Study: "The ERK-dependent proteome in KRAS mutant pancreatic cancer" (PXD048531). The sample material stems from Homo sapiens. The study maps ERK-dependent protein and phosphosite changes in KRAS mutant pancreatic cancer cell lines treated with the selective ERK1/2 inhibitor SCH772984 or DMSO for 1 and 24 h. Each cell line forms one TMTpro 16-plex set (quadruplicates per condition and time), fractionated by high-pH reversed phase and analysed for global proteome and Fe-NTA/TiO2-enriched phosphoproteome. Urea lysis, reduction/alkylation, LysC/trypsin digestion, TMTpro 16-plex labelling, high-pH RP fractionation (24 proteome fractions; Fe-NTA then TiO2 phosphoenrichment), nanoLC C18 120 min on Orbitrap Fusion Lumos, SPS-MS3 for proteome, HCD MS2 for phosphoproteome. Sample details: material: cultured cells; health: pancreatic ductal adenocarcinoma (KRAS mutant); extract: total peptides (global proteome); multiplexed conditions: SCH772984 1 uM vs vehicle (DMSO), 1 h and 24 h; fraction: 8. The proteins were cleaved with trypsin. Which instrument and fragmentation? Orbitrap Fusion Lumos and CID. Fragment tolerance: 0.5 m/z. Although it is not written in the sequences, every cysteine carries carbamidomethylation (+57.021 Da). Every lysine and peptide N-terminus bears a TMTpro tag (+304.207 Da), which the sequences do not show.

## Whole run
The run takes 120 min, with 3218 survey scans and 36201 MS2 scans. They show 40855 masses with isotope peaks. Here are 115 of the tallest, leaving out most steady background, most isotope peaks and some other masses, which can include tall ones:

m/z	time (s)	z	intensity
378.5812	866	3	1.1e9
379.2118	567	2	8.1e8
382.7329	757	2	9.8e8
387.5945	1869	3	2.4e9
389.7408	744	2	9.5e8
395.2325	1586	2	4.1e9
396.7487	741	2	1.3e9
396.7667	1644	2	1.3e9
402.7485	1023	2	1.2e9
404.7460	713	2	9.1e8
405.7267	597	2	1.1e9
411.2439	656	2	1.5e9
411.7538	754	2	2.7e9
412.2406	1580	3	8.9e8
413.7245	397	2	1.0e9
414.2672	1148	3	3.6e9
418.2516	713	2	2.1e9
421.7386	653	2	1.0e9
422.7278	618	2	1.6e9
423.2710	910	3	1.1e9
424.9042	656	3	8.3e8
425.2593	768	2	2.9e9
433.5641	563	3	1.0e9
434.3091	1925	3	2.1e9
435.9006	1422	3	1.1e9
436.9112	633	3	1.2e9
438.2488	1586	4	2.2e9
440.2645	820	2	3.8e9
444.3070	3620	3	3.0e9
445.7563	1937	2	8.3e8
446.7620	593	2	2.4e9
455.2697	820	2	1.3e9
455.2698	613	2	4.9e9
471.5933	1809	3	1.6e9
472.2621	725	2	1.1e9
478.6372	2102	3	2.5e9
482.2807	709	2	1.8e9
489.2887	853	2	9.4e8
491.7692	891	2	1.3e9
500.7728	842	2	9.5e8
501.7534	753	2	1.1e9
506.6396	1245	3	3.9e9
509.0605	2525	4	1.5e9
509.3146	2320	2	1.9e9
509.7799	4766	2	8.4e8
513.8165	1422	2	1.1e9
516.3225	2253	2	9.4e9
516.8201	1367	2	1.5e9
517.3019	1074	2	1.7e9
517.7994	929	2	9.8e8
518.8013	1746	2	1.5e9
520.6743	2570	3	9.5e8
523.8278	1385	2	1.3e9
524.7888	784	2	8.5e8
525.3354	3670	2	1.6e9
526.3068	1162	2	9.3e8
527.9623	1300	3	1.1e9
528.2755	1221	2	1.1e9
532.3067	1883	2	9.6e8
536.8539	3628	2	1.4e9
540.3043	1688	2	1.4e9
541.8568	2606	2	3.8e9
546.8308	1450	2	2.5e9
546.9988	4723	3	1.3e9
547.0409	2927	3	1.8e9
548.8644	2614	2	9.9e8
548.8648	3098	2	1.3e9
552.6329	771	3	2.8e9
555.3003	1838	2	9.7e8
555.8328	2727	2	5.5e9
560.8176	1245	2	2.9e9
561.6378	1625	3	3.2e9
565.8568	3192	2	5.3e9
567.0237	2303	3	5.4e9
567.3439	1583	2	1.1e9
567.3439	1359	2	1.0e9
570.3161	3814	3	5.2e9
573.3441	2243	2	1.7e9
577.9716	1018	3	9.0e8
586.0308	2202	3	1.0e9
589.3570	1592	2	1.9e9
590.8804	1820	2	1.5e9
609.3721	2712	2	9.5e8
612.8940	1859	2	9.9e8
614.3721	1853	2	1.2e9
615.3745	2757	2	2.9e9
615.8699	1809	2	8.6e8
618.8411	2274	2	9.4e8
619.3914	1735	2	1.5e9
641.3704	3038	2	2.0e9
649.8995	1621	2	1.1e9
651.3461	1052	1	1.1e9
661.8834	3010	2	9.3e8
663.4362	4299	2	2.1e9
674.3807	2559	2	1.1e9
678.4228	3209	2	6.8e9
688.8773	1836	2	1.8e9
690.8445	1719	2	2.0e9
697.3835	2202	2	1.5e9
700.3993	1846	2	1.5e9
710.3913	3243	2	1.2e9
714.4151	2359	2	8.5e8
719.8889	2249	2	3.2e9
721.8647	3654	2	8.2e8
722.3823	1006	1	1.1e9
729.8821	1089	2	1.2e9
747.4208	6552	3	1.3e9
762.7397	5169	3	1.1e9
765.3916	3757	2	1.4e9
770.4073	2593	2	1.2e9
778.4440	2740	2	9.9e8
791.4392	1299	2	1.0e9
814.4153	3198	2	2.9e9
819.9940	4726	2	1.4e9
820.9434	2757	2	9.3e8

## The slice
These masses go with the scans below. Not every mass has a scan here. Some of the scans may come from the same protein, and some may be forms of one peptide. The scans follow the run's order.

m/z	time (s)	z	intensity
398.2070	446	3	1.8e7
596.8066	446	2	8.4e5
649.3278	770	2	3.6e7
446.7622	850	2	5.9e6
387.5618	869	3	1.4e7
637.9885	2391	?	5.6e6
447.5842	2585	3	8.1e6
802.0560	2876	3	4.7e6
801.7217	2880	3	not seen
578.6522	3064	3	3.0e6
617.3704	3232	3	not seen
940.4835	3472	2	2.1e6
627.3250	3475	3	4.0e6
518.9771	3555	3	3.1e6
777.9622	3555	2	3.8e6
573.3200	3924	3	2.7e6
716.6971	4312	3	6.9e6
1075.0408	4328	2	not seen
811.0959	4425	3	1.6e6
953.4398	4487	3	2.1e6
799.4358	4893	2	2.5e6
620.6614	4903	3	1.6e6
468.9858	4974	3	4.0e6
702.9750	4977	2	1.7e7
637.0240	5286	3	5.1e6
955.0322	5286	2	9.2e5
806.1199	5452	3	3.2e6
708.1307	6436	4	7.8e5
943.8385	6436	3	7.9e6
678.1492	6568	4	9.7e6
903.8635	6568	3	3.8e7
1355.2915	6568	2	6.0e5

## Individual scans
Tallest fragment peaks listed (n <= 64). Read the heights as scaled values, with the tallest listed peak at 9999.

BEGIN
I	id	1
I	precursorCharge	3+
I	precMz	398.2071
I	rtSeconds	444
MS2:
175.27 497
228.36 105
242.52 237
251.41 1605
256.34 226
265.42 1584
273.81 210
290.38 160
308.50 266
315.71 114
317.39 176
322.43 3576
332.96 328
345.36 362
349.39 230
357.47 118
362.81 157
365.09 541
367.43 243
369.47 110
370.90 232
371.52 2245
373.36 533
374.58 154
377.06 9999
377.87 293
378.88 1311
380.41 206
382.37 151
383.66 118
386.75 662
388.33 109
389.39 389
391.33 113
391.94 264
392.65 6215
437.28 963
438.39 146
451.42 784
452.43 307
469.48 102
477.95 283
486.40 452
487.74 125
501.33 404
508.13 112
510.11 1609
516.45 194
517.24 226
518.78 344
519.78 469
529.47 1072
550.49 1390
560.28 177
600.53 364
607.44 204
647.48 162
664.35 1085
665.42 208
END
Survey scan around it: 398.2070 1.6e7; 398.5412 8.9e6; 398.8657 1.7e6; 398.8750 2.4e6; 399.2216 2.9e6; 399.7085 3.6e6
Best hit: SHNLM[Oxidation]DR
How sure: 99%
Lower-ranked matches: none close
From: Zinc finger CCCH-type antiviral protein 1 (ZC3HAV1, Q7Z2W4)
Interpreted peaks:
- y1, 175.27
- y3, 437.28
- y4, 550.49
- y5, 664.35
- y5++, 332.96
- b2, 529.47
- b2++, 265.42
- b3++, 322.43
- b4++, 378.88
- b6++, 510.11
- precursor-H2O+++, 392.65
- y3 isotope, 438.39
- y5 isotope, 665.42

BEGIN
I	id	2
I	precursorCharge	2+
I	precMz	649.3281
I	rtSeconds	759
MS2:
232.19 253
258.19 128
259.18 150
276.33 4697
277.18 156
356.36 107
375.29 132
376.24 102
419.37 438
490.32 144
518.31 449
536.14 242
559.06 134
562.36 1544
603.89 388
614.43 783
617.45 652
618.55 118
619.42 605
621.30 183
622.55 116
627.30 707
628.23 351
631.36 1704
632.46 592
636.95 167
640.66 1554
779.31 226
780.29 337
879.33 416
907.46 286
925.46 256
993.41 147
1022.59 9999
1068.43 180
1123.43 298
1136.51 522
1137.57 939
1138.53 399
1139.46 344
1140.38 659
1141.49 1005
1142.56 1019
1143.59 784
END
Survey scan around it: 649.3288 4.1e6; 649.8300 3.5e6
Best hit: NVTCQDTR
How sure: 99%
Lower-ranked matches: none close
From: Vacuolar ATPase assembly protein VMA12 (VMA12, Q8N511)
Interpreted peaks:
- y2, 276.33
- y6, 780.29
- y7, 879.33
- b1, 419.37
- b2, 518.31
- b3, 619.42
- b4, 779.31
- b5, 907.46
- b6, 1022.59
- b7, 1123.43
- precursor-H2O++, 640.66

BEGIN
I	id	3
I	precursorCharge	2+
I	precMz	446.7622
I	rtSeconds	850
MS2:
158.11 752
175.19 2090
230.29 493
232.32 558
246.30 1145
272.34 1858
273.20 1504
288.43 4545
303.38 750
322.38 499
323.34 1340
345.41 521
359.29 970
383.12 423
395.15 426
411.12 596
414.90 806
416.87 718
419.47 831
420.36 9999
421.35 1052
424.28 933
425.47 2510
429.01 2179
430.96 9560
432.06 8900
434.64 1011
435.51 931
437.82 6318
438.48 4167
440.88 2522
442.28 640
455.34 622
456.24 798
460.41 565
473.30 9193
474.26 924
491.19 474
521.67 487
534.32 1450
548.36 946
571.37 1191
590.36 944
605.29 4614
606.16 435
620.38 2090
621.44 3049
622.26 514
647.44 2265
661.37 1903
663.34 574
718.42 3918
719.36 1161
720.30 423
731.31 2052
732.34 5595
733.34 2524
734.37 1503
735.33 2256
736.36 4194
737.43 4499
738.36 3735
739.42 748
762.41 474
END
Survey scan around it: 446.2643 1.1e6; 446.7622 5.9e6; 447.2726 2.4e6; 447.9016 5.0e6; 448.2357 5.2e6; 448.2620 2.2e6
Best hit: unassigned

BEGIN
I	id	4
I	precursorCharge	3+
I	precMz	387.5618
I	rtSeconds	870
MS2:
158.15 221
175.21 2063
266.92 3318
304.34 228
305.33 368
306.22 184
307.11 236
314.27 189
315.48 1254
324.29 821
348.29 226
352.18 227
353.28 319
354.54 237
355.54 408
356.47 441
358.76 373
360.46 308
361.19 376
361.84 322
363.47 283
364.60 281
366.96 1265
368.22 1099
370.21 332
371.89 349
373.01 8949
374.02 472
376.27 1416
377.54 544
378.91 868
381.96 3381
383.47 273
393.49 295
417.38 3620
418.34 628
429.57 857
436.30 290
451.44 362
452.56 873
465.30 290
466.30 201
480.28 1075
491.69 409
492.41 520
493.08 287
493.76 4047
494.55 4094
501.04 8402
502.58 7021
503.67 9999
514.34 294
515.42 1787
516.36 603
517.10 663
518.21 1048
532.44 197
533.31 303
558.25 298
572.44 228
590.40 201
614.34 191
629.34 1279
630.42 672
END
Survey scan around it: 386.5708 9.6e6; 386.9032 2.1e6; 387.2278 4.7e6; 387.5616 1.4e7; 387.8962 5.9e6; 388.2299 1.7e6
Best hit: ARPDLER
How sure: 95%
Lower-ranked matches: none close
From: Sterile alpha motif domain-containing protein 1 (SAMD1, Q6SPF0)
Interpreted peaks:
- y1, 175.21
- y3, 417.38
- b1, 376.27
- b4++, 373.01
- b5++, 429.57
- b6++, 493.76
- b2-NH3, 515.42
- a1, 348.29
- y4++ or b2++, 266.92
- y5++ or b3++, 315.48
- y5 or b3, 629.34
- precursor-H2O+++, 381.96
- y3 isotope, 418.34
- b2-NH3 isotope, 516.36

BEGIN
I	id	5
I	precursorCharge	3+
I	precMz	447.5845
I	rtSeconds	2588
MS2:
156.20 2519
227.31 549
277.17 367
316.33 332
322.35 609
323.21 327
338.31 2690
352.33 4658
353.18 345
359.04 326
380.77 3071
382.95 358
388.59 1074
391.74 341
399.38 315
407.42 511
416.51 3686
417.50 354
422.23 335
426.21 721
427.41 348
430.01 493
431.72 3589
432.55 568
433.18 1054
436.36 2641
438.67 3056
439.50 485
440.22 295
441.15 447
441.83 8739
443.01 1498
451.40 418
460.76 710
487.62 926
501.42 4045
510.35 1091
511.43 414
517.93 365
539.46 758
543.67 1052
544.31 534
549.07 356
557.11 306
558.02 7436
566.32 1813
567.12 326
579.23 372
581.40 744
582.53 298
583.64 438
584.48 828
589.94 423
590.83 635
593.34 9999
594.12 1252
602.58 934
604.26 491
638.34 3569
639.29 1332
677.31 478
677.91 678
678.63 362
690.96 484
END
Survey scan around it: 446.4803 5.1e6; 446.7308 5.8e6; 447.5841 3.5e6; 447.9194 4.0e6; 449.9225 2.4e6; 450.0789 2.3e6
Best hit: GFGHGAGLLAH
How sure: 99%
Lower-ranked matches: none close
From: Zinc finger protein 787 (ZNF787, Q6DD87)
Interpreted peaks:
- y1, 156.20
- y5, 510.35
- y6, 581.40
- y7, 638.34
- y8++, 388.59
- b3, 566.32
- b4++, 352.33
- b5++, 380.77
- b6++, 416.51
- b8++, 501.42
- b9++, 558.02
- b10++, 593.34
- b10-H2O++, 584.48
- precursor-H2O+++, 441.83
- y5 isotope, 511.43
- b3 isotope, 567.12
- y6 isotope, 582.53
- y7 isotope, 639.29

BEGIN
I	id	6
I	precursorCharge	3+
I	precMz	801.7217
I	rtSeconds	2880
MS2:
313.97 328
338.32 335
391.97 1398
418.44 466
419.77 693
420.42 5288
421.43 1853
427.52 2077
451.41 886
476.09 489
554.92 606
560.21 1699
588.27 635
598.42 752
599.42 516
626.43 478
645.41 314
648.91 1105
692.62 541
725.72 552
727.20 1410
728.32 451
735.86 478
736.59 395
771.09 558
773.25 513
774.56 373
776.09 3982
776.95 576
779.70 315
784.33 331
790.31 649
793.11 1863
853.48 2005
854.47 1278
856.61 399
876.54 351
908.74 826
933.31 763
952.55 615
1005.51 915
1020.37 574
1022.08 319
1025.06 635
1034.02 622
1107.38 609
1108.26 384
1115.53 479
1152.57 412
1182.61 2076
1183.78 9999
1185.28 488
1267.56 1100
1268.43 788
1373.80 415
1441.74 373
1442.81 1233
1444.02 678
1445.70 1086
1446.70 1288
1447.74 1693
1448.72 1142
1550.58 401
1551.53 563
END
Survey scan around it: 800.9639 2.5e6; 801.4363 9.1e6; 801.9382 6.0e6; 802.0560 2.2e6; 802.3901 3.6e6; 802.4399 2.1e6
Best hit: IHAVGAPSVCSSCGQSYYR
How sure: 99%
Lower-ranked matches: none close
From: Zinc finger protein 787 (ZNF787, Q6DD87)
Interpreted peaks:
- y2, 338.32
- y4, 588.27
- y6, 773.25
- y7, 933.31
- y8, 1020.37
- y9, 1107.38
- y10, 1267.56
- y13, 1550.58
- y13++, 776.09
- b3, 626.43
- b5++, 391.97
- b6, 853.48
- b6++, 427.52
- b10++, 648.91
- b11++, 692.62
- b12++, 735.86
- b15++, 908.74
- a3, 598.42
- b9-H2O++ or b9-NH3++, 560.21
- y12++ or b12-H2O++, 727.20
- b6 isotope, 854.47
- y9 isotope, 1108.26
- y10 isotope, 1268.43

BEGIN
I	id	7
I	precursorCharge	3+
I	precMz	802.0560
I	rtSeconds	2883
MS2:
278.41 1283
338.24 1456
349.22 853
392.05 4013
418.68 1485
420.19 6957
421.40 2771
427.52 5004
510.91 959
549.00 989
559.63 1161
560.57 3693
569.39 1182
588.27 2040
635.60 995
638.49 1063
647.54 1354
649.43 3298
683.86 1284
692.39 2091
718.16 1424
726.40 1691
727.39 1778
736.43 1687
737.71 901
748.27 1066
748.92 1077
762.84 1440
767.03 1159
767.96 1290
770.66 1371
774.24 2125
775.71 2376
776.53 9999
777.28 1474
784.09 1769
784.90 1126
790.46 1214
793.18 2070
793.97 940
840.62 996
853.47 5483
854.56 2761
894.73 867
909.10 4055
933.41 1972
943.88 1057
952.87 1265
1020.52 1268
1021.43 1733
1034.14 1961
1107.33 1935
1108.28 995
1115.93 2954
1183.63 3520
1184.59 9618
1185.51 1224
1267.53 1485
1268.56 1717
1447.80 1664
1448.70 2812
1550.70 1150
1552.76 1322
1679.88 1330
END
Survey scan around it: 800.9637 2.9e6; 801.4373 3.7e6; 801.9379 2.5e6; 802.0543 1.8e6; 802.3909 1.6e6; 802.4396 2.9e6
Best hit: IHAVGAPSVCSSCGQSYYR picked at isotope +1
How sure: 99%
Lower-ranked matches: none close
From: Zinc finger protein 787 (ZNF787, Q6DD87)
Interpreted peaks:
- y2, 338.24
- y4, 588.27
- y7, 933.41
- y8, 1020.52
- y8++, 510.91
- y9, 1107.33
- y10, 1267.53
- y11++, 683.86
- y12++, 727.39
- y13, 1550.70
- y13++, 775.71
- b2++, 278.41
- b5++, 392.05
- b6, 853.47
- b6++, 427.52
- b11++, 692.39
- y13-H2O++, 767.03
- b6 isotope, 854.56
- y9 isotope, 1108.28

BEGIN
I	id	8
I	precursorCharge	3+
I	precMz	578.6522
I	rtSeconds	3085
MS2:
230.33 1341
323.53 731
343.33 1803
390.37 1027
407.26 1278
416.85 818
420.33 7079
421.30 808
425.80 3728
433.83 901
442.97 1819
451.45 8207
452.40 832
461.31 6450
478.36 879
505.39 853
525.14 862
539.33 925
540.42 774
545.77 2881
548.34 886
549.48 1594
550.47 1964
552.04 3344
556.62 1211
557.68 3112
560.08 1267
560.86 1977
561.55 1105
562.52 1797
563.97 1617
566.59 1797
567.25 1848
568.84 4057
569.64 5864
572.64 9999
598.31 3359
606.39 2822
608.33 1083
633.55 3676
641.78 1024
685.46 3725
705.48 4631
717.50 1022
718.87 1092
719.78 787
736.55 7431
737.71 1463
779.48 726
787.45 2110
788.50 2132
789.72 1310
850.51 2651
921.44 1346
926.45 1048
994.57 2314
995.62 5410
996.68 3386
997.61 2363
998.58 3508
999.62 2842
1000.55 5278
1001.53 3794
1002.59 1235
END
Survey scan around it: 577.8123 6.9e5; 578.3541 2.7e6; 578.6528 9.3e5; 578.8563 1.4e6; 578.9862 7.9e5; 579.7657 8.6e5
Best hit: TMELAAQSM[Oxidation]K
How sure: 99%
Lower-ranked matches: none close
From: Charged multivesicular body protein 4a (CHMP4A, Q9BY43)
Interpreted peaks:
- y1, 451.45
- y2, 598.31
- y3, 685.46
- y3++, 343.33
- y4++, 407.26
- y5++, 442.97
- y6++, 478.36
- b4, 779.48
- b5, 850.51
- b5++, 425.80
- b6, 921.44
- b6++, 461.31
- b8++, 568.84
- b5-H2O++, 416.85
- b8-H2O++, 560.08
- b9-H2O++, 633.55
- precursor-H2O+++, 572.64
- y1 isotope, 452.40

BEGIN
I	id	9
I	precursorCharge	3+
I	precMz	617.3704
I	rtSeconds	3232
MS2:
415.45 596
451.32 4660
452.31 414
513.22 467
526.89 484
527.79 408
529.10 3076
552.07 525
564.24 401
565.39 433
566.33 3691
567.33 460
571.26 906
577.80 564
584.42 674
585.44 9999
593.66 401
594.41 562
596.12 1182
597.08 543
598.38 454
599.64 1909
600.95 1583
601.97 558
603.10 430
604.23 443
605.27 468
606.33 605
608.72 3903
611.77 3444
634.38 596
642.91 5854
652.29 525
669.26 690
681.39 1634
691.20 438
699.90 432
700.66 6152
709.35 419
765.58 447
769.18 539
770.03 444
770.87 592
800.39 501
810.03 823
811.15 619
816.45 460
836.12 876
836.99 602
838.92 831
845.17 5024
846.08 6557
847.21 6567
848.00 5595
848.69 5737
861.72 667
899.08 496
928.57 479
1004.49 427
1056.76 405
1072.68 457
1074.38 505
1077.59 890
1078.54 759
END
Best hit: RPTLGVQLDDK
How sure: 99%
Lower-ranked matches: none close
From: THO complex subunit 5 (THOC5, Q13769)
Interpreted peaks:
- y1, 451.32
- y2, 566.33
- y3, 681.39
- y8++, 596.12
- b5++, 415.45
- b6, 928.57
- b7, 1056.76
- b7++, 529.10
- b8++, 585.44
- b9++, 642.91
- b10++, 700.66
- precursor-H2O+++, 611.77
- y1 isotope, 452.31
- y2 isotope, 567.33

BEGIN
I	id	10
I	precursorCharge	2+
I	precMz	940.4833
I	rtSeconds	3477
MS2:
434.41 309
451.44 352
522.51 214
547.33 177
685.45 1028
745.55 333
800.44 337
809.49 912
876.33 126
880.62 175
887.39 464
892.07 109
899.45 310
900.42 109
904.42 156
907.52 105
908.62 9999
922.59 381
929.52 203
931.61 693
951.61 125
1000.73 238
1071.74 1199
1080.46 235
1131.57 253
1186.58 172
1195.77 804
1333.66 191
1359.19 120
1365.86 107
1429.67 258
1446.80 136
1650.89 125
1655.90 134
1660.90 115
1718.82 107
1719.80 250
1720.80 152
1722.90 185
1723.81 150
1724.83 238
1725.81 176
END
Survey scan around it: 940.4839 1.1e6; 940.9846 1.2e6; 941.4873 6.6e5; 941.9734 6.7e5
Best hit: EIM[Oxidation]DAAEDYAK
How sure: 99%
Lower-ranked matches: none close
From: Aspartate--tRNA ligase, cytoplasmic (DARS1, P14868)
Interpreted peaks:
- y1, 451.44
- y2, 522.51
- y3, 685.45
- y4, 800.44
- y5, 929.52
- y6, 1000.73
- y7, 1071.74
- b4, 809.49
- b6, 951.61
- b7, 1080.46
- b8, 1195.77
- precursor-H2O++, 931.61

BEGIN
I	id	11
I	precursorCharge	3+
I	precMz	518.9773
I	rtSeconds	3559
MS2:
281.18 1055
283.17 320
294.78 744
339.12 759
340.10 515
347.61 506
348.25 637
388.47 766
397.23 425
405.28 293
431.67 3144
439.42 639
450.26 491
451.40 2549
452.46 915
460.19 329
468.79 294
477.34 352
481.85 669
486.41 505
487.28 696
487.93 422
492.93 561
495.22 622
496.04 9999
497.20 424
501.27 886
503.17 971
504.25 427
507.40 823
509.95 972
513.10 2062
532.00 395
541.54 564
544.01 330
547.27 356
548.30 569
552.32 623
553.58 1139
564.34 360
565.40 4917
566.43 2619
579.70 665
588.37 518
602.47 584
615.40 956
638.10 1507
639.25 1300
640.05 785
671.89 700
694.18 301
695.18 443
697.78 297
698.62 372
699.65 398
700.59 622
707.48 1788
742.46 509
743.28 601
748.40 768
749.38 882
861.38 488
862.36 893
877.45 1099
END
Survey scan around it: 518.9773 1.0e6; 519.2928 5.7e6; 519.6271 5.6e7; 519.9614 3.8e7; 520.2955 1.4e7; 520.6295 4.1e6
Best hit: VVVCDINK
How sure: 98%
Lower-ranked matches: none close
From: 2-methoxy-6-polyprenyl-1,4-benzoquinol methylase, mitochondrial (COQ5, Q5HYK3)
Interpreted peaks:
- y1, 451.40
- y2, 565.40
- b2, 503.17
- b3, 602.47
- b5, 877.45
- b6++, 496.04
- precursor-H2O+++, 513.10
- y1 isotope, 452.46
- b2 isotope, 504.25

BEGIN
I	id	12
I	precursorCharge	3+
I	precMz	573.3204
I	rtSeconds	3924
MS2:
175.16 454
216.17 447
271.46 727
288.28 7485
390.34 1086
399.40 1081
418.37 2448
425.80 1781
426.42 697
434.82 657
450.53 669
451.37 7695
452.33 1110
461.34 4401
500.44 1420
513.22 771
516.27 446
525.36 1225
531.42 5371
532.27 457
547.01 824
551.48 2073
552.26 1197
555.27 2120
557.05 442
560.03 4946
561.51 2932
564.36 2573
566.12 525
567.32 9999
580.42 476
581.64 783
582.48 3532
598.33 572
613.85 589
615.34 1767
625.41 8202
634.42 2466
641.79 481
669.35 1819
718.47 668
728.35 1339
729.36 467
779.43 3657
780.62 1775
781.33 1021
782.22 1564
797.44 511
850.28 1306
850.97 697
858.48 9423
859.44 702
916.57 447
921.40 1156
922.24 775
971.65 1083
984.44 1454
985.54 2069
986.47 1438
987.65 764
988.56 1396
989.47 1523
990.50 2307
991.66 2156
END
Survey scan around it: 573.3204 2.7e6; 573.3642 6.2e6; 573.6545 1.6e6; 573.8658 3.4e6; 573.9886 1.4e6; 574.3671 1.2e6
Relative to scan 8, the neutral mass is about 16.00 Da lighter. The peaks in common include that scan's b4, b6, b6++ and y1. Shifted by that mass, divided by the ion's charge: scan 8's y2 to 582.48, y3 to 669.35, y4++ to 399.40, y5++ to 434.82.
Best hit: TMELAAQSMK
How sure: 99%
Lower-ranked matches: none close
From: Charged multivesicular body protein 4a (CHMP4A, Q9BY43)
Interpreted peaks:
- y1, 451.37
- y2, 582.48
- y3, 669.35
- y4, 797.44
- y4++, 399.40
- y5++, 434.82
- b4, 779.43
- b6, 921.40
- b6++, 461.34
- b7++, 525.36
- b9++, 634.42
- y2-H2O, 564.36
- b7-H2O++, 516.27
- b8-H2O++, 560.03
- b9-H2O++, 625.41
- b5++ or y5-H2O++, 425.80
- precursor-H2O+++, 567.32
- y1 isotope, 452.33
- b4 isotope, 780.62
- b6 isotope, 922.24

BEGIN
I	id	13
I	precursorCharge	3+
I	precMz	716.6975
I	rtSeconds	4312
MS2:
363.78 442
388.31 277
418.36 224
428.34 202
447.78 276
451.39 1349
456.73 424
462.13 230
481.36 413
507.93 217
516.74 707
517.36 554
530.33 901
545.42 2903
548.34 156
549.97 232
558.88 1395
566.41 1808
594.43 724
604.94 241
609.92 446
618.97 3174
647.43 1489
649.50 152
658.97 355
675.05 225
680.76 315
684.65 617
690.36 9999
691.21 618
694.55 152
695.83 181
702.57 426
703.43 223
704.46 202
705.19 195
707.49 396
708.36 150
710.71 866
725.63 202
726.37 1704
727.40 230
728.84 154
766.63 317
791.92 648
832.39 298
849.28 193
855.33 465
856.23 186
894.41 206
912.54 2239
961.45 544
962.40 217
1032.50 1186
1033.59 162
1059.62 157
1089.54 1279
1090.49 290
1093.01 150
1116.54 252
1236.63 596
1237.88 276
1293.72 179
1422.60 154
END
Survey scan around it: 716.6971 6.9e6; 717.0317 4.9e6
Best hit: LVGEEEAGFGECDK
How sure: 99%
Lower-ranked matches: none close
From: Endonuclease domain-containing 1 protein (ENDOD1, O94919)
Interpreted peaks:
- y1, 451.39
- y2, 566.41
- y3, 726.37
- y3++, 363.78
- y4, 855.33
- y4++, 428.34
- y5, 912.54
- y5++, 456.73
- y6++, 530.33
- y7, 1116.54
- y7++, 558.88
- y8++, 594.43
- y9++, 658.97
- b1, 418.36
- b2, 517.36
- b5, 832.39
- b6, 961.45
- b7, 1032.50
- b7++, 516.74
- b8, 1089.54
- b8++, 545.42
- b9, 1236.63
- b9++, 618.97
- b10, 1293.72
- b10++, 647.43
- b11, 1422.60
- b12++, 791.92
- y5-H2O, 894.41
- b7-H2O++, 507.93
- b9-H2O++, 609.92
- precursor-H2O+++, 710.71
- y3 isotope, 727.40
- y4 isotope, 856.23
- b6 isotope, 962.40
- b7 isotope, 1033.59
- b8 isotope, 1090.49

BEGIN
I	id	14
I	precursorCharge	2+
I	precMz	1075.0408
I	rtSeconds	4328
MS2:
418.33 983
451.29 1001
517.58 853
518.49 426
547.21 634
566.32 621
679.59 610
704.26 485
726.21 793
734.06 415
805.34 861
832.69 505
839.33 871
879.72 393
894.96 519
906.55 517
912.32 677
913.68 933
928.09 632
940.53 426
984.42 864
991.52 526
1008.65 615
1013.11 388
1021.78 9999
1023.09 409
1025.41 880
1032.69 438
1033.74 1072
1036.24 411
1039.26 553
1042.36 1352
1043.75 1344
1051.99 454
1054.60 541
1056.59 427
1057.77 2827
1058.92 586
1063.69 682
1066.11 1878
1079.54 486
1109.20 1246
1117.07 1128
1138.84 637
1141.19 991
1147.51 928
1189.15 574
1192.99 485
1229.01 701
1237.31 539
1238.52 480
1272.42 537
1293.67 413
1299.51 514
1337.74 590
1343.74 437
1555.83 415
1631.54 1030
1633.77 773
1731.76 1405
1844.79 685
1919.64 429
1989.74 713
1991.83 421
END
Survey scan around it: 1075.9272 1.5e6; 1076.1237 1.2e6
Best hit: LVGEEEAGFGECDK picked at isotope +1
How sure: 99%
Lower-ranked matches: none close
From: Endonuclease domain-containing 1 protein (ENDOD1, O94919)
Interpreted peaks:
- y1, 451.29
- y2, 566.32
- y3, 726.21
- y5, 912.32
- y12, 1631.54
- b1, 418.33
- b2, 517.58
- b5, 832.69
- b7, 1032.69
- b10, 1293.67
- y6-NH3, 1042.36
- y9-NH3, 1299.51

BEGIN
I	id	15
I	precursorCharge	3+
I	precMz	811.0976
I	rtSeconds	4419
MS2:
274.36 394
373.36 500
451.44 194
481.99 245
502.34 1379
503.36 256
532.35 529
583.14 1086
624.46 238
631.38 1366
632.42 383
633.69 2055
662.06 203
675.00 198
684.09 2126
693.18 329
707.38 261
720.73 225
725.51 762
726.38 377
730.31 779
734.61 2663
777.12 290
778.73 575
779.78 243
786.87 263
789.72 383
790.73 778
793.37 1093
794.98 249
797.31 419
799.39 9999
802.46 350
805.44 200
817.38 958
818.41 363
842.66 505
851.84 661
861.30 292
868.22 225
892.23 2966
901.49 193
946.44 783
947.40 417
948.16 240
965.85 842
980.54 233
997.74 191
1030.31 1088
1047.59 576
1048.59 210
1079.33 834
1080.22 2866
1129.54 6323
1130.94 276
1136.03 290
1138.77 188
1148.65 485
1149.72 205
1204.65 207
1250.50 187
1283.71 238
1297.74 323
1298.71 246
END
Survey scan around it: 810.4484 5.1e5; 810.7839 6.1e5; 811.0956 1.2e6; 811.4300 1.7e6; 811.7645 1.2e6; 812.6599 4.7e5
Best hit: TTSIATTTTTTTESVEEVVR
How sure: 99%
Lower-ranked matches: none close
From: Amyloid-beta precursor protein (APP, P05067)
Interpreted peaks:
- y2, 274.36
- y3, 373.36
- y4, 502.34
- y5, 631.38
- y6, 730.31
- y7, 817.38
- y8, 946.44
- y9, 1047.59
- y10, 1148.65
- y14++, 777.12
- b4, 707.38
- b7, 980.54
- b10, 1283.71
- b16++, 965.85
- b17++, 1030.31
- b18++, 1079.33
- b19++, 1129.54
- b10-H2O++, 633.69
- b11-H2O++, 684.09
- b12-H2O++, 734.61
- b15-H2O++, 892.23
- b13-H2O++ or y7-H2O, 799.39
- y4 isotope, 503.36
- y5 isotope, 632.42
- y7 isotope, 818.41
- y8 isotope, 947.40
- y9 isotope, 1048.59
- y10 isotope, 1149.72

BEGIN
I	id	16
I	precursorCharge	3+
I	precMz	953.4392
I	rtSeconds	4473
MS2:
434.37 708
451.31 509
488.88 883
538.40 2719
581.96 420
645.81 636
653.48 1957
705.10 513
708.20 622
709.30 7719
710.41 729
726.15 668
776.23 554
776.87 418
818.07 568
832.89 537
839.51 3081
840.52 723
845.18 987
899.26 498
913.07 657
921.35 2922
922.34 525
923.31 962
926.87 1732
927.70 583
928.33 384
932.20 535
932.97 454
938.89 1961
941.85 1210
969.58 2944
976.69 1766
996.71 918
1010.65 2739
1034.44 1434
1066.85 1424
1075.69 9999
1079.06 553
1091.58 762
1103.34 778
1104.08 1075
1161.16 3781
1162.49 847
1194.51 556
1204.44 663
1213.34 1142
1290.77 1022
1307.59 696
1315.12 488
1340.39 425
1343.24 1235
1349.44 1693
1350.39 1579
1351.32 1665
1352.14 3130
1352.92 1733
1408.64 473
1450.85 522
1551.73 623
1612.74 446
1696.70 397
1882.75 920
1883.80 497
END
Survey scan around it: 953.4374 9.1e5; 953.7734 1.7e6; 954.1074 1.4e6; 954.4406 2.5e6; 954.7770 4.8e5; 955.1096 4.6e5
Best hit: ECDPDLCLTCGAADHWDSK
How sure: 99%
Lower-ranked matches: none close
From: Histone-lysine N-methyltransferase EZH2 (EZH2, Q15910)
Interpreted peaks:
- y1, 451.31
- y2, 538.40
- y3, 653.48
- y4, 839.51
- y5, 976.69
- y5++, 488.88
- y6, 1091.58
- y7, 1162.49
- y7++, 581.96
- y9, 1290.77
- y9++, 645.81
- y10, 1450.85
- y10++, 726.15
- y11, 1551.73
- y12++, 832.89
- y13++, 913.07
- y14++, 969.58
- y16++, 1075.69
- y18++, 1213.34
- b3, 709.30
- b5, 921.35
- b6, 1034.44
- b7, 1194.51
- b8, 1307.59
- b9, 1408.64
- b9++, 705.10
- b12, 1696.70
- b14, 1882.75
- b14++, 941.85
- b15++, 1010.65
- b17++, 1161.16
- y16-H2O++ or y16-NH3++, 1066.85
- b3 isotope, 710.41
- y4 isotope, 840.52
- b5 isotope, 922.34
- b14 isotope, 1883.80

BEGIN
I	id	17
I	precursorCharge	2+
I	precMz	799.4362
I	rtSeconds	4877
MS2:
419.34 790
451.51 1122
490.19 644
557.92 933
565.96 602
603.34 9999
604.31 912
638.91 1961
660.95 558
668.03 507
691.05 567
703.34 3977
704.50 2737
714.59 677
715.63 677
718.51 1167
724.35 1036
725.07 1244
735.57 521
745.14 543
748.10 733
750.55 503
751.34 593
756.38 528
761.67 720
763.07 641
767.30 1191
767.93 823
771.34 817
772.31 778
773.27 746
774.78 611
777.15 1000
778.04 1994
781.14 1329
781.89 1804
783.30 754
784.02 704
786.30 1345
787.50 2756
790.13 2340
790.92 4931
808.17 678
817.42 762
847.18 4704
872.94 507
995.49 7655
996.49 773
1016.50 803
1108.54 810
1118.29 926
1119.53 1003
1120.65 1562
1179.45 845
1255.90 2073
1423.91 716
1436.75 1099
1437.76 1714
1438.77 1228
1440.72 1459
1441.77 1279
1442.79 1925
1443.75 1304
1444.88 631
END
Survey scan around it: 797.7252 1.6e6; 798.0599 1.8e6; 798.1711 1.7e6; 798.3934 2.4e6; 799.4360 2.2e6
Best hit: NYGQLDIFPAR
How sure: 99%
Lower-ranked matches: none close
From: Mucin-1 (MUC1, P15941)
Interpreted peaks:
- y4, 490.19
- y5, 603.34
- y6, 718.51
- y9, 1016.50
- y10, 1179.45
- b1, 419.34
- b4, 767.30
- b6, 995.49
- b7, 1108.54
- b10, 1423.91
- b4-NH3, 750.55
- y5 isotope, 604.31
- b6 isotope, 996.49

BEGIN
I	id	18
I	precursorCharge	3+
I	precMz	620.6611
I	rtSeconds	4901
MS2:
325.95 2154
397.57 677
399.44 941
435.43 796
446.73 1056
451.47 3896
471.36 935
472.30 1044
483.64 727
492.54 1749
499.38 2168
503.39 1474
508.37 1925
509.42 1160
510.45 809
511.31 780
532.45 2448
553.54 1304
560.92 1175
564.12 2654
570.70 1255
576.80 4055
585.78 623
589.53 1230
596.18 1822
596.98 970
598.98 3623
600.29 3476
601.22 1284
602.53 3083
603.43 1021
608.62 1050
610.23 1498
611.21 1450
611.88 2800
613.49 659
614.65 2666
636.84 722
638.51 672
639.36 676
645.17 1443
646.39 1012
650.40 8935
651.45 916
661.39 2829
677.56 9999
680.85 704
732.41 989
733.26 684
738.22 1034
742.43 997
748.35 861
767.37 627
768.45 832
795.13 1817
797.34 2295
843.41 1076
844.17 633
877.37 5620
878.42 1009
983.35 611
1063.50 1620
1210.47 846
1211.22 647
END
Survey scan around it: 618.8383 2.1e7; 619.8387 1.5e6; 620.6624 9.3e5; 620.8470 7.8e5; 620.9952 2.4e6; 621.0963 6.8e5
Best hit: ALGDSEWFPQLHR
How sure: 99%
Lower-ranked matches: none close
From: Myotubularin-related protein 13 (SBF2, Q86WG5)
Interpreted peaks:
- y5, 650.40
- y5++, 325.95
- y6, 797.34
- y6++, 399.44
- y7, 983.35
- y7++, 492.54
- y9++, 600.29
- b4, 661.39
- b5, 748.35
- b6, 877.37
- b7, 1063.50
- b7++, 532.45
- b8, 1210.47
- b12++, 843.41
- b2-H2O, 471.36
- precursor-H2O+++, 614.65
- y5 isotope, 651.45
- b6 isotope, 878.42

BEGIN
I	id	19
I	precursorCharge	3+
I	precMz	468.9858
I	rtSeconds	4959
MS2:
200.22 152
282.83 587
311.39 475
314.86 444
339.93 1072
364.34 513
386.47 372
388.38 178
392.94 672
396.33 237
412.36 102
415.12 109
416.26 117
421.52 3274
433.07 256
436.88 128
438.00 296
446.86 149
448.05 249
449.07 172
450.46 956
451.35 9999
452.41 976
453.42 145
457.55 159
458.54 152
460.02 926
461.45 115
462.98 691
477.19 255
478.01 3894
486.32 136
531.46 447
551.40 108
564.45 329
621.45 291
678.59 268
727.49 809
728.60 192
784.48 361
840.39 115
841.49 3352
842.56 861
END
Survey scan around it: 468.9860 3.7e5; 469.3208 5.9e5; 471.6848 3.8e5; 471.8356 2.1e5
Best hit: ILPVGGIK
How sure: 98%
Lower-ranked matches: none close
From: Lon protease homolog, mitochondrial (LONP1, P36776)
Interpreted peaks:
- y1, 451.35
- y2, 564.45
- y2++, 282.83
- y3, 621.45
- y3++, 311.39
- y4, 678.59
- y4++, 339.93
- y6++, 438.00
- b2, 531.46
- b4, 727.49
- b4++, 364.34
- b5, 784.48
- b5++, 392.94
- b6, 841.49
- b6++, 421.52
- b7++, 478.01
- precursor-H2O+++, 462.98
- y1 isotope, 452.41
- b4 isotope, 728.60
- b6 isotope, 842.56

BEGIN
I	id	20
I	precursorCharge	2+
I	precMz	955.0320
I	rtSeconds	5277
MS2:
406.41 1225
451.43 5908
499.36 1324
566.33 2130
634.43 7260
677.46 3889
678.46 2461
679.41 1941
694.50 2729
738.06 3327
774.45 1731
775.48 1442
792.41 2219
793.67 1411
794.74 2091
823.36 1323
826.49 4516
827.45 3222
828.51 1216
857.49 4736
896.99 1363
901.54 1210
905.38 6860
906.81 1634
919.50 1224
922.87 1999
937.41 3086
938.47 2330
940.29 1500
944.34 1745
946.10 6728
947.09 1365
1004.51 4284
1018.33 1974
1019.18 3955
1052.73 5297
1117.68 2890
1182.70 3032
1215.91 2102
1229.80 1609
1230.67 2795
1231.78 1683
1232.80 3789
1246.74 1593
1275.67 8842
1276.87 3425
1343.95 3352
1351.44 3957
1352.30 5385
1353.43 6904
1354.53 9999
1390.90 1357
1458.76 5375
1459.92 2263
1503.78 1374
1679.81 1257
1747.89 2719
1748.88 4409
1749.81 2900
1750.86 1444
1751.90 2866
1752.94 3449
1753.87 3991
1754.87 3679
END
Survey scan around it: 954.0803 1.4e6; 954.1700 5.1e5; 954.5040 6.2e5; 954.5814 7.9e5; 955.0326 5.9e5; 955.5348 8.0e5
Best hit: TLDSALFYQDK
How sure: 99%
Lower-ranked matches: none close
From: Ubiquitin carboxyl-terminal hydrolase 24 (USP24, Q9UPU5)
Interpreted peaks:
- y1, 451.43
- y2, 566.33
- y3, 694.50
- y4, 857.49
- y5, 1004.51
- y6, 1117.68
- y8, 1275.67
- y9, 1390.90
- y10, 1503.78
- b1, 406.41
- b3, 634.43
- b5, 792.41
- b7, 1052.73
- b10, 1458.76
- b5-H2O, 774.45
- precursor-H2O++, 946.10
- y8 isotope, 1276.87
- b10 isotope, 1459.92

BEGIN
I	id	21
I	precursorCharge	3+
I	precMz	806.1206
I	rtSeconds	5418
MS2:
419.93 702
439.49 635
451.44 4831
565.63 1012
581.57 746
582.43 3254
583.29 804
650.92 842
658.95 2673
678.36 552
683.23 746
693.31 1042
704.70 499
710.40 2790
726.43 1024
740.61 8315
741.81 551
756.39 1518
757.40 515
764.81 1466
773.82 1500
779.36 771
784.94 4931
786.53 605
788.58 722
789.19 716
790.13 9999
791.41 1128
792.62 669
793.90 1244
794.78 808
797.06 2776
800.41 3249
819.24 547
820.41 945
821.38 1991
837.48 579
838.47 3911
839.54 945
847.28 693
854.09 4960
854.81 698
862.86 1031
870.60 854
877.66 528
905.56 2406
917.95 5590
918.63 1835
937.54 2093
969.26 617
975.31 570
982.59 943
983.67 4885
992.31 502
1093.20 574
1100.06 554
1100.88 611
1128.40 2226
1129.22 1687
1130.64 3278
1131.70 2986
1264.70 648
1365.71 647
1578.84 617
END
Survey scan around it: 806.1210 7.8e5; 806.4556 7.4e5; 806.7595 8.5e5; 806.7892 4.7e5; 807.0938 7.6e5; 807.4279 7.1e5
Best hit: RPTFVPQWYVQQMK
How sure: 99%
Lower-ranked matches: none close
From: Zinc finger CCCH-type antiviral protein 1 (ZC3HAV1, Q7Z2W4)
Interpreted peaks:
- y1, 451.44
- y2, 582.43
- y3, 710.40
- y4, 838.47
- y4++, 419.93
- y5, 937.54
- y9++, 756.39
- b5, 905.56
- b7, 1130.64
- b7++, 565.63
- b8++, 658.95
- b9++, 740.61
- b10, 1578.84
- b10++, 790.13
- b11++, 854.09
- b12++, 917.95
- b13++, 983.67
- y3-NH3, 693.31
- y4-H2O, 820.41
- y4-NH3, 821.38
- precursor-H2O+++, 800.41
- y2 isotope, 583.29
- y4 isotope, 839.54

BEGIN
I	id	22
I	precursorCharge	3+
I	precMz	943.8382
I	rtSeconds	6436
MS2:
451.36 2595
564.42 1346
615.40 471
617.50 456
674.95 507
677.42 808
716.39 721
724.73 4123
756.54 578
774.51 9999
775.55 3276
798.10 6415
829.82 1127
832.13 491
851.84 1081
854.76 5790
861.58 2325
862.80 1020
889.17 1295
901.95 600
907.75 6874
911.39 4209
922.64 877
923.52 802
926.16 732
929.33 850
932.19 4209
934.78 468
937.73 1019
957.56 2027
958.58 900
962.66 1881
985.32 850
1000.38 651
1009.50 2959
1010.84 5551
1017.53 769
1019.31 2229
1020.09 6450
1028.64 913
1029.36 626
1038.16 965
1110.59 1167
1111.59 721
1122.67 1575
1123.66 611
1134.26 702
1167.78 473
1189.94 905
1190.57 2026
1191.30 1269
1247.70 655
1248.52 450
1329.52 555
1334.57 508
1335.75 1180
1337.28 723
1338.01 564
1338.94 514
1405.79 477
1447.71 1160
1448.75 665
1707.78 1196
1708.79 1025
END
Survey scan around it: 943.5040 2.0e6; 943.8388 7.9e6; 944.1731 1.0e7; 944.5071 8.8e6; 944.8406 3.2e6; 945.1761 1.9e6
Best hit: EMNDLPDTQVFICTSPLLK
How sure: 99%
Lower-ranked matches: none close
From: 5'(3')-deoxyribonucleotidase, cytosolic type (NT5C, Q8TCD5)
Interpreted peaks:
- y1, 451.36
- y2, 564.42
- y3, 677.42
- y4, 774.51
- y5, 861.58
- y6, 962.66
- y7, 1122.67
- b9++, 674.95
- b10, 1447.71
- b10++, 724.73
- b11++, 798.10
- b12, 1707.78
- b12++, 854.76
- b14++, 985.32
- b15++, 1028.64
- b18++, 1190.57
- y4-H2O, 756.54
- y4 isotope, 775.55
- y7 isotope, 1123.66
- b10 isotope, 1448.75
- b12 isotope, 1708.79

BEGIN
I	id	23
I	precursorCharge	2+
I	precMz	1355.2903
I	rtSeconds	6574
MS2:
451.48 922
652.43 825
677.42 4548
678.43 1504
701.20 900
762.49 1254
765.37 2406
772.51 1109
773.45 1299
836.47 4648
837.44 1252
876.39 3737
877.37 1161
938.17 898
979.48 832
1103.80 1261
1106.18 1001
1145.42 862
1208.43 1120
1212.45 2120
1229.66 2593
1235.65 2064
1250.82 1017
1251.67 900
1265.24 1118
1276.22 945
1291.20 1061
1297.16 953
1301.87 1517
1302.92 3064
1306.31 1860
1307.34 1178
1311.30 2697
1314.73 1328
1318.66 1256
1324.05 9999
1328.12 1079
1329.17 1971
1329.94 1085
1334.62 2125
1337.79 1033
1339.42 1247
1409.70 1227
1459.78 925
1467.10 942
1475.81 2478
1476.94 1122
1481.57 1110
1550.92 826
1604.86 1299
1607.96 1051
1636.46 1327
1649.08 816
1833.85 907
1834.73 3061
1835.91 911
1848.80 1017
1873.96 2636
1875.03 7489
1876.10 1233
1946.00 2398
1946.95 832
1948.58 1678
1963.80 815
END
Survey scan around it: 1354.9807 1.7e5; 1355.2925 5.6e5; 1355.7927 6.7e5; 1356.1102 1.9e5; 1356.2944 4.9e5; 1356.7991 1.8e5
Best hit: VM[Oxidation]TIAPGLFGTPLLTSLPEK
How sure: 99%
Lower-ranked matches: none close
From: 3-hydroxyacyl-CoA dehydrogenase type-2 (HSD17B10, Q99714)
Interpreted peaks:
- y1, 451.48
- y3, 677.42
- y9, 1301.87
- y11, 1459.78
- y15, 1873.96
- b3, 652.43
- b4, 765.37
- b5, 836.47
- b8, 1103.80
- b9, 1250.82
- y4-H2O, 772.51
- y4-NH3, 773.45
- y3 isotope, 678.43
- b5 isotope, 837.44
- b9 isotope, 1251.67

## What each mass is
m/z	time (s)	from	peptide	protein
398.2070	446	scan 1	SHNLM[Oxidation]DR	ZC3HAV1
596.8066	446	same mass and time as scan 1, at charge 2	SHNLM[Oxidation]DR	ZC3HAV1
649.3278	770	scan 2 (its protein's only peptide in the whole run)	NVTCQDTR	VMA12 (rests on one peptide)
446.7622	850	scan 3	not assigned	-
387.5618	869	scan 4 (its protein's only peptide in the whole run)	ARPDLER	SAMD1 (rests on one peptide)
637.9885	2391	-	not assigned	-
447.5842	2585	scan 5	GFGHGAGLLAH	ZNF787
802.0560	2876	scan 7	IHAVGAPSVCSSCGQSYYR picked at isotope +1	ZNF787
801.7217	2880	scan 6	IHAVGAPSVCSSCGQSYYR	ZNF787
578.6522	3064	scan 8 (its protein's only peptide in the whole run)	TMELAAQSM[Oxidation]K	CHMP4A (rests on one peptide)
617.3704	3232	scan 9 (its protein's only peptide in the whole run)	RPTLGVQLDDK	THOC5 (rests on one peptide)
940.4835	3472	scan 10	EIM[Oxidation]DAAEDYAK	DARS1
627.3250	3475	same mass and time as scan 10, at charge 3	EIM[Oxidation]DAAEDYAK	DARS1
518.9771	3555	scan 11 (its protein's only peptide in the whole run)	VVVCDINK	COQ5 (rests on one peptide)
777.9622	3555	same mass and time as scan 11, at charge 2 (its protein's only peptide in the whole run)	VVVCDINK	COQ5 (rests on one peptide)
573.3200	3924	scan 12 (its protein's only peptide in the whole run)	TMELAAQSMK	CHMP4A (rests on one peptide)
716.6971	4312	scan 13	LVGEEEAGFGECDK	ENDOD1
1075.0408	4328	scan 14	LVGEEEAGFGECDK picked at isotope +1	ENDOD1
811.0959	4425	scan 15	TTSIATTTTTTTESVEEVVR	APP
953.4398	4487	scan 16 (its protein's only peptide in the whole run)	ECDPDLCLTCGAADHWDSK	EZH2 (rests on one peptide)
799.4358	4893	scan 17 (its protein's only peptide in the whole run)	NYGQLDIFPAR	MUC1 (rests on one peptide)
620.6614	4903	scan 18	ALGDSEWFPQLHR	SBF2
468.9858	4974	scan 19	ILPVGGIK	LONP1
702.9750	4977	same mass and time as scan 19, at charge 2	ILPVGGIK	LONP1
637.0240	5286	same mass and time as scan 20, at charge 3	TLDSALFYQDK	USP24
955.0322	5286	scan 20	TLDSALFYQDK	USP24
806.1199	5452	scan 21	RPTFVPQWYVQQMK	ZC3HAV1
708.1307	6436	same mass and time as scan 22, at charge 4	EMNDLPDTQVFICTSPLLK	NT5C
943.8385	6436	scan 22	EMNDLPDTQVFICTSPLLK	NT5C
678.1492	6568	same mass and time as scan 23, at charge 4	VM[Oxidation]TIAPGLFGTPLLTSLPEK	HSD17B10
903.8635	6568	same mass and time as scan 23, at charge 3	VM[Oxidation]TIAPGLFGTPLLTSLPEK	HSD17B10
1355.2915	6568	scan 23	VM[Oxidation]TIAPGLFGTPLLTSLPEK	HSD17B10

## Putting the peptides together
- Scans 1 and 21: 2 peptides of Zinc finger CCCH-type antiviral protein 1 (ZC3HAV1, Q7Z2W4). These scans cover residues 190-196 and 682-695 of its 902 residues.
- Scans 5, 6 and 7: 2 peptides of Zinc finger protein 787 (ZNF787, Q6DD87). These scans cover residues 288-298 and 338-356 of its 382 residues.